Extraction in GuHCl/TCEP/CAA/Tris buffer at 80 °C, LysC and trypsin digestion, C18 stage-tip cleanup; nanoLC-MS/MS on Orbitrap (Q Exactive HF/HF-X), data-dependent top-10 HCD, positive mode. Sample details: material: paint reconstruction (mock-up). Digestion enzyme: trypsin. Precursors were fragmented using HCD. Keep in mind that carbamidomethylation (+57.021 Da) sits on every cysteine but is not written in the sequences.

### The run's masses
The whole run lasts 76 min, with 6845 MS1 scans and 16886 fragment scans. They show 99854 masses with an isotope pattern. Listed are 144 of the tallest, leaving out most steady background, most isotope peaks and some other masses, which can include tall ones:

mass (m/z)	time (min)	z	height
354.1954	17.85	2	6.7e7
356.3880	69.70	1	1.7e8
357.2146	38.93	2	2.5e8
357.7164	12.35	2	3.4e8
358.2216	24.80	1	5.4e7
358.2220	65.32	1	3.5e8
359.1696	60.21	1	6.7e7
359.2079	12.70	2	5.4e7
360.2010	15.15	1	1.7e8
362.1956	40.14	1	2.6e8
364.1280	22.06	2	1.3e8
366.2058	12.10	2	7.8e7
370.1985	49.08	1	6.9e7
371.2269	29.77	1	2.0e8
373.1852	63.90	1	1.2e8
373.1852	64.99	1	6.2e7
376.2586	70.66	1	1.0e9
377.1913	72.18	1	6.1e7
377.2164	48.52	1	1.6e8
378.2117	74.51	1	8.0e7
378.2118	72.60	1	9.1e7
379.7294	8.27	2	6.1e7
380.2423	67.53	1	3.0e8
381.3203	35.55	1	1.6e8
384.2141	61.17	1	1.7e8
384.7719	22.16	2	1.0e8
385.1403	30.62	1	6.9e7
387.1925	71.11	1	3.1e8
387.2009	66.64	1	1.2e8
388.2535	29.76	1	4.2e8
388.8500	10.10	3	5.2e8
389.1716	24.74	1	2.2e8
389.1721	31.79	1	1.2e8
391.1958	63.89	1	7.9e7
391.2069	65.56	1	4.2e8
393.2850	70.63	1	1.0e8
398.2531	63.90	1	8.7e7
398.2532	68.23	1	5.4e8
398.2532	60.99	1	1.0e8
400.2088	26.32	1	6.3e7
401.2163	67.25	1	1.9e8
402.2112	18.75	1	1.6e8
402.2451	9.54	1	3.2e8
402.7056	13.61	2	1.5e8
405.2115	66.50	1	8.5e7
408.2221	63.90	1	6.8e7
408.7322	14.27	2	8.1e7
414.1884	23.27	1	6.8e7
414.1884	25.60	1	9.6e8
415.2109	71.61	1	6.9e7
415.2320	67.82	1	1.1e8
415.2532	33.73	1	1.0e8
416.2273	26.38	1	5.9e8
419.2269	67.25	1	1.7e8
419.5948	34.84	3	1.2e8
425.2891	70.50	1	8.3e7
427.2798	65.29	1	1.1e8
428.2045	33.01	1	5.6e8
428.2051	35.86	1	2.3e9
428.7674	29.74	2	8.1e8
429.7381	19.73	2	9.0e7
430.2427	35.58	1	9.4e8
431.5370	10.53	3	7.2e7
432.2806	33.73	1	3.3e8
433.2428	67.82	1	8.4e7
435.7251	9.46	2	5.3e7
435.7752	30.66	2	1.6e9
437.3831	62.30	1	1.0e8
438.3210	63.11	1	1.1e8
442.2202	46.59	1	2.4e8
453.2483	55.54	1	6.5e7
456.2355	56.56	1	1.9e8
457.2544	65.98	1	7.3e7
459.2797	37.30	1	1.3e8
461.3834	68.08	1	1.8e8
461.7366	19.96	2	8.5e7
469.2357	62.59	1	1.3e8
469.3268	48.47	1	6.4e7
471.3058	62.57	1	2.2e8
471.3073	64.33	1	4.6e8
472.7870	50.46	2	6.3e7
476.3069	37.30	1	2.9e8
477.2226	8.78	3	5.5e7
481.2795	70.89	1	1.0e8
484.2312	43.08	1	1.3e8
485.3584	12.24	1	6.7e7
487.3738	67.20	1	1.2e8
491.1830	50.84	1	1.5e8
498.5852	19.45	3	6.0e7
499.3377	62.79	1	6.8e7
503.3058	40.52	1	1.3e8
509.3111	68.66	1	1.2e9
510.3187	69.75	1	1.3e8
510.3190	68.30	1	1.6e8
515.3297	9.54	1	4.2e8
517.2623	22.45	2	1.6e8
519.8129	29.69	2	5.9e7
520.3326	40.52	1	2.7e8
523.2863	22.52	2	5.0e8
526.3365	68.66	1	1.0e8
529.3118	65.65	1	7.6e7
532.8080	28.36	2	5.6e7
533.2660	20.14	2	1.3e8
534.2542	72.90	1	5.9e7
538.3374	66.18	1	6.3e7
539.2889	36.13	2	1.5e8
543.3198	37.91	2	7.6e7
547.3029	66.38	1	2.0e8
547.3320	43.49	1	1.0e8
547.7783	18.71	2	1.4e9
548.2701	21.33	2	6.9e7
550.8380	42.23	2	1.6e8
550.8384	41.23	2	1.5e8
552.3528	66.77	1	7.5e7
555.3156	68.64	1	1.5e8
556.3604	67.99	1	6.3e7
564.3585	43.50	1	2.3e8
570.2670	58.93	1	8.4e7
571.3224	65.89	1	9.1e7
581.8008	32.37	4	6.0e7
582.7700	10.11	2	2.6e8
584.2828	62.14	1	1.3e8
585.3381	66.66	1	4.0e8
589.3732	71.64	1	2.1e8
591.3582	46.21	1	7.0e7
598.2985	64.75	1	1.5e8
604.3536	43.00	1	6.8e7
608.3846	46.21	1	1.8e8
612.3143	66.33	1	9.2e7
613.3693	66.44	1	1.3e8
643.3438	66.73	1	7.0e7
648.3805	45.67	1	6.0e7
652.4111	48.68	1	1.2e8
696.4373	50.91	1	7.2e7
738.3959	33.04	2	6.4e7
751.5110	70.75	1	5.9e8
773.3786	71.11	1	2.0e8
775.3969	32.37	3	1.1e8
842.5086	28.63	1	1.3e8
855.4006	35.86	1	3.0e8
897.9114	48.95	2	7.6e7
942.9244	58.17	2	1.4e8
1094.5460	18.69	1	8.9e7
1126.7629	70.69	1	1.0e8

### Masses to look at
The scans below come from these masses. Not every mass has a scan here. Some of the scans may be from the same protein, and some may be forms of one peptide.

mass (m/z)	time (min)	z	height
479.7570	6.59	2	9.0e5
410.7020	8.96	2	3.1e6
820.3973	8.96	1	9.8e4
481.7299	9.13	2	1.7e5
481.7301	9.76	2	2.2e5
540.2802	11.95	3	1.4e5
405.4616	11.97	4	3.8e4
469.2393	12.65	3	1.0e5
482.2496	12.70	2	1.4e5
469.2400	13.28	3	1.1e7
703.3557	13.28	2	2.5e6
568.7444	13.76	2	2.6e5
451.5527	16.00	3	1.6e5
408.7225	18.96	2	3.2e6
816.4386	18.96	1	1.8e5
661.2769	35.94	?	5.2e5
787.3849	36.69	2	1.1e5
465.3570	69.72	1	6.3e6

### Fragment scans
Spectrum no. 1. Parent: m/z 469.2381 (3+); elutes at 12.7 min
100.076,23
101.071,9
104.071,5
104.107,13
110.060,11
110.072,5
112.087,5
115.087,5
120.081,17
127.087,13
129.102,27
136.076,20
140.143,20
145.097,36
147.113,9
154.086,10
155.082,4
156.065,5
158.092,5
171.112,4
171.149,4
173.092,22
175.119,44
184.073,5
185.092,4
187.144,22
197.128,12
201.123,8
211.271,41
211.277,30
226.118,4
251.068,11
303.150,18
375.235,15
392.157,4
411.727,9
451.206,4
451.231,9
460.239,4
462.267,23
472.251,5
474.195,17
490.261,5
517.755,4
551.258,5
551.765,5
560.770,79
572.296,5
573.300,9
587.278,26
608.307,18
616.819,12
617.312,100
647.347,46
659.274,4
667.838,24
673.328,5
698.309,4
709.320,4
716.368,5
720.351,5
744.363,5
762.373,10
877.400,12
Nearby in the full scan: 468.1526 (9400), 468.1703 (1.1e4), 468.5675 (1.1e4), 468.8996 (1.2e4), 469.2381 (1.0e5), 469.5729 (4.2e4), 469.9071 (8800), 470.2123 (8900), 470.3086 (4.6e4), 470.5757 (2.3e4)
Ions assigned: y(1) +R (175.119), y(3) +TV (375.235), y(4) +S (462.267), y(6) +GQ (647.347), y(7) +D (762.373), y(8) +D (877.400), y(10)(2+) +SR (560.770), y(11)(2+) +I (617.312), y(12)(2+) +T (667.838), b(2) +AT (173.092), y(1)-17 (158.092), y(5)-17 (573.300), y(7)-18 (744.363), y(10)-18(2+) (551.765), y(11)-18(2+) (608.307), b(2)-18 (155.082), a(2) (145.097), internal-IS (201.123), internal-ISRD (472.251), internal-SRDD (474.195), immonium Q (101.071), immonium R-17 (112.087)
Candidate peptides: {"ATISRDDGQSTVR": 0.99}
From: Ig-like domain-containing protein (A0A8V0XE86, Gallus gallus)

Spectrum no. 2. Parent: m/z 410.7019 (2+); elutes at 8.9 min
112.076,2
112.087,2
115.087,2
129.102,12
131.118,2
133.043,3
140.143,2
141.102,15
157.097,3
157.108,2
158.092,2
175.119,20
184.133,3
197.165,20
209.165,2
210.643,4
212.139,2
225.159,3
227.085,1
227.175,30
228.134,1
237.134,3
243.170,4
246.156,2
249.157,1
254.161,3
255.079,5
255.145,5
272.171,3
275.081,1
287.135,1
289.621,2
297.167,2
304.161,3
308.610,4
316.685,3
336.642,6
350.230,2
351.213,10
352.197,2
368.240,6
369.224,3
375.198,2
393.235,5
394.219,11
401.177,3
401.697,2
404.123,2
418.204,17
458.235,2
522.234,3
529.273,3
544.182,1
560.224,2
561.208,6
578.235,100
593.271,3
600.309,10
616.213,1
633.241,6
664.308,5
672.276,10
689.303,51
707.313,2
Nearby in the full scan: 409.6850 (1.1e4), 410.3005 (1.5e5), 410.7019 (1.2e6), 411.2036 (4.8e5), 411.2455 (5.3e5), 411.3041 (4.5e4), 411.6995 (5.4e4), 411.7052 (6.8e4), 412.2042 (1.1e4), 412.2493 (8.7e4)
Ions assigned: y(1) +R (175.119), y(2) +A (246.156), y(3) +E (375.198), y(4) +M(ox) (522.234), y(5) +A (593.271), y(6) +A (664.308), b(2) +GV (157.097), b(3) +A (228.134), y(1)-18 (157.108), y(1)-17 (158.092), y(4)-64 (458.235), y(5)-64 (529.273), y(6)-64 (600.309), a(2) (129.102), precursor-18(2+) (401.697), immonium R-17 (112.087)
Candidate peptides: {"GVAAM(ox)EAR": 0.90}
From: Vitellogenin 3 (VTG3, A0A8V0ZF17, Gallus gallus)

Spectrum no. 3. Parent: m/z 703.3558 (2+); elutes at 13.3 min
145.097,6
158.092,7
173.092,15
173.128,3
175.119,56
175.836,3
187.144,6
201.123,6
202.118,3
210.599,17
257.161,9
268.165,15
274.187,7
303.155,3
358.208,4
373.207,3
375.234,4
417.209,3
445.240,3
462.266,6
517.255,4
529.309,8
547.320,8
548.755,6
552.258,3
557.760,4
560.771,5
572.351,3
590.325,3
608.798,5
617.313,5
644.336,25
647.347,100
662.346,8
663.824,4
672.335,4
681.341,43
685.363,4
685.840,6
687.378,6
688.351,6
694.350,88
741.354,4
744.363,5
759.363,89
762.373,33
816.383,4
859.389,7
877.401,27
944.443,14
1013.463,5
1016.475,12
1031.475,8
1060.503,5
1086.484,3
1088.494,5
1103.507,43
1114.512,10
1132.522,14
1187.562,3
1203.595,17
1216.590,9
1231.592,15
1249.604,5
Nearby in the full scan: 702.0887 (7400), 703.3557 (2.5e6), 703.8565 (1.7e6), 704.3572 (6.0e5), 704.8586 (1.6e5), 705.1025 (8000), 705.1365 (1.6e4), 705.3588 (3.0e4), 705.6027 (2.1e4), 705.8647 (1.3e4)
The same neutral mass as scan 1, in a different charge state. Shared peaks include that scan's y(1), y(3), y(4), y(6), y(7), y(8), y(10)(2+) and y(11)(2+).
Ions assigned: y(1) +R (175.119), y(2) +V (274.187), y(3) +T (375.234), y(4) +S (462.266), y(5) +Q (590.325), y(6) +G (647.347), y(7) +D (762.373), y(8) +D (877.401), y(9)(2+) +R (517.255), y(10)(2+) +S (560.771), y(11)(2+) +I (617.313), b(2) +AT (173.092), b(4) +IS (373.207), b(5) +R (529.309), b(6) +D (644.336), b(7) +D (759.363), b(8) +G (816.383), b(9) +Q (944.443), b(10) +S (1031.475), b(11) +T (1132.522), b(12) +V (1231.592), y(1)-17 (158.092), y(2)-17 (257.161), y(3)-17 (358.208), y(4)-17 (445.240), y(7)-18 (744.363), y(8)-18 (859.389), y(9)-17 (1016.475), y(10)-17 (1103.507), y(10)-17(2+) (552.258), y(11)-17 (1216.590), y(11)-17(2+) (608.798), b(3)-18 (268.165), b(7)-18 (741.354), b(10)-18 (1013.463), b(11)-18 (1114.512), b(11)-18(2+) (557.760), a(2) (145.097), a(12) (1203.595), precursor-18(2+) (694.350), internal-IS-28 (173.128), internal-IS (201.123)
Candidate peptides: {"ATISRDDGQSTVR": 0.99}
From: Ig-like domain-containing protein (A0A8V0XE86, Gallus gallus)

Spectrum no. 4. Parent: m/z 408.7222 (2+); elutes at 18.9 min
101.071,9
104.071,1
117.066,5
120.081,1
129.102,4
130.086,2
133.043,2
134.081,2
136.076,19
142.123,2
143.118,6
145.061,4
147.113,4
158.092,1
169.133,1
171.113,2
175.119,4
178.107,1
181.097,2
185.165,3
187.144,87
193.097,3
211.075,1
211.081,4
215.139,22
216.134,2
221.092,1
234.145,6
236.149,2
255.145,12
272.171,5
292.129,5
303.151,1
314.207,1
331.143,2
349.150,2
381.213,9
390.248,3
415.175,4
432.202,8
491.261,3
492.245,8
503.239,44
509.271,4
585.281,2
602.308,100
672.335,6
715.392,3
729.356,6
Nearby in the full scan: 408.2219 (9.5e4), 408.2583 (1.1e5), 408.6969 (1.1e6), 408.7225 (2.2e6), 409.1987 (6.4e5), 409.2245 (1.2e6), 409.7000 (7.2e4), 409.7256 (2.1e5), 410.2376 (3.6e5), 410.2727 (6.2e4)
Ions assigned: y(1) +R (175.119), y(2) +P (272.171), y(3) +C (432.202), y(4) +A (503.239), y(5) +V (602.308), y(6) +L (715.392), b(2) +TL (215.139), b(3) +V (314.207), y(1)-17 (158.092), y(2)-17 (255.145), y(3)-17 (415.175), y(5)-17 (585.281), a(2) (187.144), internal-VA-28 (143.118), internal-VA (171.113), internal-VAC (331.143), immonium C(cam) (133.043)
Candidate peptides: {"TLVACPR": 0.99}
From: Ovoinhibitor (SPINK5, P10184, Gallus gallus)

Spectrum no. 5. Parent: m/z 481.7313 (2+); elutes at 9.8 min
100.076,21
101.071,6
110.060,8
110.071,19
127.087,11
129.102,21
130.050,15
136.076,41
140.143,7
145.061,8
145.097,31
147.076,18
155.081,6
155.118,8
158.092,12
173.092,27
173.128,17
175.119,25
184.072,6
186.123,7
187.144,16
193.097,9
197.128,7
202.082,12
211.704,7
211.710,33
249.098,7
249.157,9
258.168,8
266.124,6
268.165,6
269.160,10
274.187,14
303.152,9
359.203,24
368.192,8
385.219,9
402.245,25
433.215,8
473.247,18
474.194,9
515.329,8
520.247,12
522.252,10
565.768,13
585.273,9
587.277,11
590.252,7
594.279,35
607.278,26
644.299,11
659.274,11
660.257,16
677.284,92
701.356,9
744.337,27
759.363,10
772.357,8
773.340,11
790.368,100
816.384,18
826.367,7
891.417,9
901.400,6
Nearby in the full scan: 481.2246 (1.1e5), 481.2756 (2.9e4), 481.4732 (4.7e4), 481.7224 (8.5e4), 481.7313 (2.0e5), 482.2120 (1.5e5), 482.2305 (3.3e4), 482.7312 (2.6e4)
Against scan 3, the neutral mass is about 443.25 Da lighter. Shared peaks include scan 3's b(2), b(7) and b(8). Moved by the same mass: scan 3's y(5) to 147.076 (y(1) here).
Ions assigned: y(1) +Q (147.076), y(5) (590.252), y(6) +S (677.284), y(7) +I (790.368), y(8) +T (891.417), b(2) +AT (173.092), b(7) (759.363), b(8) +G (816.384), y(1)-17 (130.050), y(6)-18 (659.274), y(6)-17 (660.257), y(7)-18 (772.357), y(7)-17 (773.340), b(2)-18 (155.081), b(3)-18 (268.165), a(2) (145.097), internal-SRDD (474.194), immonium Q (101.071)
Candidate peptides: {"ATISRDDGQ": 0.98}
From: Ig-like domain-containing protein (A0A8V0XE86, Gallus gallus)

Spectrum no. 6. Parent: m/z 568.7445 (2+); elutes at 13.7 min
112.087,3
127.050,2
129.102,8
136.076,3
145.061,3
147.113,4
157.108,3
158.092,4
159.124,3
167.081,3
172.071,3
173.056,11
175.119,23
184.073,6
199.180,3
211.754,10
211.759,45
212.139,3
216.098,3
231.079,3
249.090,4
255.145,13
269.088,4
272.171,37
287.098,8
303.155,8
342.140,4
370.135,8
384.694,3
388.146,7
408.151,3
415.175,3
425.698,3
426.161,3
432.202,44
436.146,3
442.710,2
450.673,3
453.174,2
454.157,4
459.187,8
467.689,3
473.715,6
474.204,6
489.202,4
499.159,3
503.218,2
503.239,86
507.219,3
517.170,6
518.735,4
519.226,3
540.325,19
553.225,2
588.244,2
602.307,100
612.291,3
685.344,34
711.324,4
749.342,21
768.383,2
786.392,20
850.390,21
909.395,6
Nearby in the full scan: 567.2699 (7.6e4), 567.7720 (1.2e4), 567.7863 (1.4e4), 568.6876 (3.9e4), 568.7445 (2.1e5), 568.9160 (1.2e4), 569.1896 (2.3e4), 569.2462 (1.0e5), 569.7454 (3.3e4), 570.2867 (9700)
Ions assigned: y(1) +R (175.119), y(2) +P (272.171), y(3) +C (432.202), y(4) +A (503.239), y(5) +V (602.307), y(6) +M(ox) (749.342), y(7) +T (850.390), y(7)(2+) (425.698), b(2) +DG (173.056), b(3) +N (287.098), b(4) +T (388.146), y(1)-18 (157.108), y(1)-17 (158.092), y(2)-17 (255.145), y(3)-17 (415.175), y(6)-64 (685.344), y(7)-64 (786.392), y(8)-18(2+) (473.715), y(8)-17(2+) (474.204), b(3)-18 (269.088), b(4)-18 (370.135), b(5)-18 (517.170), a(2) (145.061), internal-GN (172.071), internal-NT (216.098), internal-TM(ox)-18 (231.079), internal-TM(ox) (249.090), immonium R-17 (112.087)
Candidate peptides: {"DGNTM(ox)VACPR": 0.99}
From: Ovoinhibitor (SPINK5, P10184, Gallus gallus)

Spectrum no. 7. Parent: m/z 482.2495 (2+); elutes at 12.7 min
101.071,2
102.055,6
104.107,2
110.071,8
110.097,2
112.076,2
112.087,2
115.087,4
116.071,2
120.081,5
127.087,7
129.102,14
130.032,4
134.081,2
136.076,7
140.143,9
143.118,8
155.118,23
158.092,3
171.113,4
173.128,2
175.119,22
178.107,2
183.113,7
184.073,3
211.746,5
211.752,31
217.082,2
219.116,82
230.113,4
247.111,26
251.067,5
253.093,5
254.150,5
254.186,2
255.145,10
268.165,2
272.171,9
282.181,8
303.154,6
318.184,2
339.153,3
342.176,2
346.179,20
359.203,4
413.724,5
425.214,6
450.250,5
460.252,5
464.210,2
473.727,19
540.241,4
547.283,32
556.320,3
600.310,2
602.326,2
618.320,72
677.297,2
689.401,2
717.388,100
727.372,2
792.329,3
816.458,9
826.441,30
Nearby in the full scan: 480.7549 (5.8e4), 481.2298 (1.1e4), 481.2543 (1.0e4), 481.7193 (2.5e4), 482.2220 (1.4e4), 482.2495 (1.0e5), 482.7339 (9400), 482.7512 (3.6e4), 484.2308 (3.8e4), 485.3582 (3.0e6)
Ions assigned: y(1) +R (175.119), y(2) +P (272.171), y(3) +S (359.203), y(4) +T (460.252), y(5) +S (547.283), y(6) +A (618.320), y(7) +V (717.388), y(8) +V (816.458), b(2) +M(ox)V (247.111), b(3) +V (346.179), y(1)-17 (158.092), y(2)-17 (255.145), y(3)-17 (342.176), y(6)-18 (600.310), b(2)-64 (183.113), b(3)-64 (282.181), a(2) (219.116), a(3) (318.184), precursor-64(2+) (450.250), internal-VA-28 (143.118), internal-VA (171.113), immonium R-17 (112.087)
Candidate peptides: {"M(ox)VVASTSPR": 0.75}

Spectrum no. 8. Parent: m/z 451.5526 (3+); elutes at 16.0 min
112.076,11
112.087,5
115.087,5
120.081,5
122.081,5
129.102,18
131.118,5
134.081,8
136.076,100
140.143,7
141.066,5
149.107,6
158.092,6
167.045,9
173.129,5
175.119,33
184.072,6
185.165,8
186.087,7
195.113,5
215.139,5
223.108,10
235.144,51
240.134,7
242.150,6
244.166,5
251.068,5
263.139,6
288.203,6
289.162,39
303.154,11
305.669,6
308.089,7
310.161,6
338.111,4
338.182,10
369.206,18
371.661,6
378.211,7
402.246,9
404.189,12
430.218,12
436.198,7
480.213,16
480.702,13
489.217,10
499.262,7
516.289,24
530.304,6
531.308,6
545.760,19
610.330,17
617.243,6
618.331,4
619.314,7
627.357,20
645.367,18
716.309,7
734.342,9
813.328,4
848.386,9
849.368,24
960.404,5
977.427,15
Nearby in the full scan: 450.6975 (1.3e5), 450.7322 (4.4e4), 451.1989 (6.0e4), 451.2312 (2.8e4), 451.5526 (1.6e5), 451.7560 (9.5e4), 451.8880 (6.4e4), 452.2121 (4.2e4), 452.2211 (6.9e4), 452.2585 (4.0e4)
Ions assigned: y(1) +R (175.119), y(2) +N (289.162), y(3) +N(deam) (404.189), y(5)(2+) +SK (310.161), y(7) +DD (849.368), y(8) +Q (977.427), y(8)(2+) (489.217), y(9)(2+) +I (545.760), b(2) +YV (263.139), b(5) +IQD (619.314), b(6) +D (734.342), y(1)-17 (158.092), y(8)-17 (960.404), y(8)-18(2+) (480.213), y(8)-17(2+) (480.702), a(2) (235.144), internal-IQ (242.150), immonium R-17 (112.087), immonium Y (136.076)
Candidate peptides: {"YVIQDDSKN(deam)NR": 0.95}
From: Vitellogenin 3 (VTG3, A0A8V0ZF17, Gallus gallus)

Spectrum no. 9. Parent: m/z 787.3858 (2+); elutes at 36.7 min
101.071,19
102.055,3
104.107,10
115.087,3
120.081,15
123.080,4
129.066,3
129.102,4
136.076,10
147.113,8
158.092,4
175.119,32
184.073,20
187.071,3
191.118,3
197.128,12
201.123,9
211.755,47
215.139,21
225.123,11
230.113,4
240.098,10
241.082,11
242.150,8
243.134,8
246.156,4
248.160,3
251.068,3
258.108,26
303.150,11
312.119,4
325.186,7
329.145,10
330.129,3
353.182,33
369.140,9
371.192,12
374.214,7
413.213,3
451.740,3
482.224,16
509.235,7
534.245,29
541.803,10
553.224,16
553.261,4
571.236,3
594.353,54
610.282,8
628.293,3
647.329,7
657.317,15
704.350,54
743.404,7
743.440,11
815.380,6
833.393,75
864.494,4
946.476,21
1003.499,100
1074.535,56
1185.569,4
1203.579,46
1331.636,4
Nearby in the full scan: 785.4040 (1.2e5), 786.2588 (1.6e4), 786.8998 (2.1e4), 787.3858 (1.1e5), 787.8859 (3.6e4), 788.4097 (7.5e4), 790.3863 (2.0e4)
Ions assigned: y(1) +R (175.119), y(2) +A (246.156), y(3) +Q (374.214), y(4) +C (534.245), y(5) +I (647.329), y(6) +G (704.350), y(7) +E (833.393), y(8) +I (946.476), y(9) +G (1003.499), y(10) +A (1074.535), y(11) +E (1203.579), y(12) +Q (1331.636), b(2) +EL (243.134), b(3) +Q (371.192), b(6) +EAG (628.293), y(1)-17 (158.092), y(7)-18 (815.380), y(11)-18 (1185.569), y(12)-18(2+) (657.317), b(2)-18 (225.123), b(3)-18 (353.182), b(4)-18 (482.224), b(5)-18 (553.261), b(6)-18 (610.282), a(1) (102.055), a(2) (215.139), internal-AG (129.066), internal-EG (187.071), internal-QE-28 (230.113), internal-QE-18 (240.098), internal-LQ (242.150), internal-QE (258.108), internal-QEA (329.145), immonium Q (101.071)
Candidate peptides: {"ELQEAGIEGICQAR": 0.99}
From: Vitellogenin 3 (VTG3, A0A8V0ZF17, Gallus gallus)

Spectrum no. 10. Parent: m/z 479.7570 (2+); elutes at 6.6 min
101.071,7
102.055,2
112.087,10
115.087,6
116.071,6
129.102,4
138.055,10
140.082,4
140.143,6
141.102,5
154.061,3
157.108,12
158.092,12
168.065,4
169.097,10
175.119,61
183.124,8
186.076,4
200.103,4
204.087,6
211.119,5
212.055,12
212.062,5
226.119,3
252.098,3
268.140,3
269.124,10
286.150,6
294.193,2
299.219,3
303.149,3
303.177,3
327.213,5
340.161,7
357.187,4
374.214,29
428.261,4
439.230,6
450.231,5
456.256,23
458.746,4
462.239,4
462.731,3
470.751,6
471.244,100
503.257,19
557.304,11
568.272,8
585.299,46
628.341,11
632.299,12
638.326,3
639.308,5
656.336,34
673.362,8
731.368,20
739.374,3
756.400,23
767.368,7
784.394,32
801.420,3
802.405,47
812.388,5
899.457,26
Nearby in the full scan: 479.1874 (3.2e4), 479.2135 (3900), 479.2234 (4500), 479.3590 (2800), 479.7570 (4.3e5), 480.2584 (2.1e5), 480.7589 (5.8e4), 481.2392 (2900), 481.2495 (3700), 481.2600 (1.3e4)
Ions assigned: y(1) +R (175.119), y(2) +Q (303.177), y(3) +A (374.214), y(4) +E (503.257), y(5) +E (632.299), y(6) +V (731.368), y(7) +A (802.405), b(3) +RAV (327.213), b(4) +E (456.256), b(5) +E (585.299), b(6) +A (656.336), b(7) +Q (784.394), y(1)-18 (157.108), y(1)-17 (158.092), y(2)-17 (286.150), y(3)-17 (357.187), b(2)-17 (211.119), b(4)-17 (439.230), b(5)-17 (568.272), b(6)-18 (638.326), b(6)-17 (639.308), b(7)-17 (767.368), a(3) (299.219), a(4) (428.261), a(5) (557.304), a(6) (628.341), a(7) (756.400), precursor-18(2+) (470.751), precursor-17(2+) (471.244), internal-AQ (200.103), immonium Q (101.071), immonium E (102.055), immonium R-17 (112.087)
Candidate peptides: {"RAVEEAQR": 0.99}
From: a variant or close relative of Vitellogenin 3 (VTG3, A0A8V0ZF17, Gallus gallus)

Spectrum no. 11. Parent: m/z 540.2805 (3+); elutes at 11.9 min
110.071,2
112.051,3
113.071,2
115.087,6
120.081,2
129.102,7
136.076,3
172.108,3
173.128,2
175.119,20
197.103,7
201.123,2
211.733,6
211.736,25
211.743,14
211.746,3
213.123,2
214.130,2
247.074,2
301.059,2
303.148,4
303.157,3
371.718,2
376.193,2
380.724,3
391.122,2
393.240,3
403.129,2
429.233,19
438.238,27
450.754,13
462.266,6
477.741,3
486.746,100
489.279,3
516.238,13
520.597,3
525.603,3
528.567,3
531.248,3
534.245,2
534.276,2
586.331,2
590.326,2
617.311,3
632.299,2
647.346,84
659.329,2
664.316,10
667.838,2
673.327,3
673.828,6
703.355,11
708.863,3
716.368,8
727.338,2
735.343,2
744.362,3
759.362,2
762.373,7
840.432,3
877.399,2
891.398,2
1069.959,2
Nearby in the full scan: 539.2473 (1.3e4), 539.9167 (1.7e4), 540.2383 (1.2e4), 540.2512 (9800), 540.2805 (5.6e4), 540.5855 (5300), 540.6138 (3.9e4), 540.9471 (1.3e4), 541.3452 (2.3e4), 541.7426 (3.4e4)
Compared with scan 3, this peptide measures about 213.12 Da heavier. The peaks in common include that scan's y(1), y(4), y(5), y(6), y(7), y(8) and y(11)(2+). Moved by the same mass: scan 3's b(4) to 586.331 (b(6) here).
Ions assigned: y(1) +R (175.119), y(4) +STV (462.266), y(5) +Q (590.326), y(6) +G (647.346), y(7) +D (762.373), y(8) +D (877.399), y(11)(2+) +ISR (617.311), y(12)(2+) +T (667.838), y(13)(2+) +A (703.355), b(2) +GR (214.130), b(6) (586.331), b(7)(2+) +R (371.718), b(8)(2+) +D (429.233), b(9)(2+) +D (486.746), b(13)(2+) (673.327), y(7)-18 (744.362), y(12)-17(2+) (659.329), b(2)-17 (197.103), b(8)-17 (840.432), b(9)-18(2+) (477.741), b(13)-18(2+) (664.316), precursor-18(3+) (534.276), internal-IS-28 (173.128), internal-IS (201.123)
Candidate peptides: {"GRATISRDDGQSTVR": 0.99}
From: Ig-like domain-containing protein (A0A8V0XE86, Gallus gallus)

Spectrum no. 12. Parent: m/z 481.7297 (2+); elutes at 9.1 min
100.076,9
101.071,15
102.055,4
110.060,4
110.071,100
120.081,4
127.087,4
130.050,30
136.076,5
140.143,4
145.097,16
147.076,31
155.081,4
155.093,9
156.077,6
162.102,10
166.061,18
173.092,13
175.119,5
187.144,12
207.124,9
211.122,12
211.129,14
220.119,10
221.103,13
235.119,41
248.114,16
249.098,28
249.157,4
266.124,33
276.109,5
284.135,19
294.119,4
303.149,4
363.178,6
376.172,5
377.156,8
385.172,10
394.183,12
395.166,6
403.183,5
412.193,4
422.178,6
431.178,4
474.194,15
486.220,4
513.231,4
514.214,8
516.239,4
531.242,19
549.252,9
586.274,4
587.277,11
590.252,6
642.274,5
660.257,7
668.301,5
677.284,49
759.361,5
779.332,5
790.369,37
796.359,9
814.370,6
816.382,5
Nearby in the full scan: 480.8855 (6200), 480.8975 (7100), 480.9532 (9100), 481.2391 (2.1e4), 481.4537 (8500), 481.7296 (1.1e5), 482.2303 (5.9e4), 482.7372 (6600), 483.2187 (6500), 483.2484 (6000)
The same precursor as scan 5. The peaks in common include scan 5's b(2), b(7), b(8), y(1), y(5), y(6) and y(7).
Ions assigned: y(1) +Q (147.076), y(5) (590.252), y(6) +S (677.284), y(7) +I (790.369), b(2) +AT (173.092), b(7) (759.361), b(8) +G (816.382), y(1)-17 (130.050), y(6)-17 (660.257), b(2)-18 (155.081), a(2) (145.097), internal-SRDD (474.194), immonium Q (101.071)
Candidate peptides: {"ATISRDDGQ": 0.99}
From: Ig-like domain-containing protein (A0A8V0XE86, Gallus gallus)

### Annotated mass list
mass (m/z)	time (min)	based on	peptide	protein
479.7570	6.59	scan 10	RAVEEAQR	a variant or close relative of VTG3
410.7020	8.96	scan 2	GVAAM(ox)EAR	VTG3
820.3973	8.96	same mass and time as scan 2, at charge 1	GVAAM(ox)EAR	VTG3
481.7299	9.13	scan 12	ATISRDDGQ	Ig-like domain-containing protein (A0A8V0XE86)
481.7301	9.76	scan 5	ATISRDDGQ	Ig-like domain-containing protein (A0A8V0XE86)
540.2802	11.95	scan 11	GRATISRDDGQSTVR	Ig-like domain-containing protein (A0A8V0XE86)
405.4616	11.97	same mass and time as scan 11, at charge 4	GRATISRDDGQSTVR	Ig-like domain-containing protein (A0A8V0XE86)
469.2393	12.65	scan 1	ATISRDDGQSTVR	Ig-like domain-containing protein (A0A8V0XE86)
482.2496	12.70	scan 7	M(ox)VVASTSPR (uncertain)	-
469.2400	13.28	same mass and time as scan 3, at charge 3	ATISRDDGQSTVR	Ig-like domain-containing protein (A0A8V0XE86)
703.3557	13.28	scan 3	ATISRDDGQSTVR	Ig-like domain-containing protein (A0A8V0XE86)
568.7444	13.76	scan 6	DGNTM(ox)VACPR	SPINK5
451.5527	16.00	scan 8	YVIQDDSKN(deam)NR	VTG3
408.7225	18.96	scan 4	TLVACPR	SPINK5
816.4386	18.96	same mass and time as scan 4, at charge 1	TLVACPR	SPINK5
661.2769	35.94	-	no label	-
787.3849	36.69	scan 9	ELQEAGIEGICQAR	VTG3
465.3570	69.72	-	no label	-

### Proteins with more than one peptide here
- Scans 1, 3, 5, 11 and 12: 3 peptides of Ig-like domain-containing protein (A0A8V0XE86, Gallus gallus). These scans cover residues 99-113 of its 177 residues.
- Scans 2, 8, 9 and 10: 4 peptides of Vitellogenin 3 (VTG3, A0A8V0ZF17, Gallus gallus) or of its close relatives.
- Scans 4 and 6: 2 peptides of Ovoinhibitor (SPINK5, P10184, Gallus gallus). These scans cover residues 148-157 and 217-223 of its 517 residues.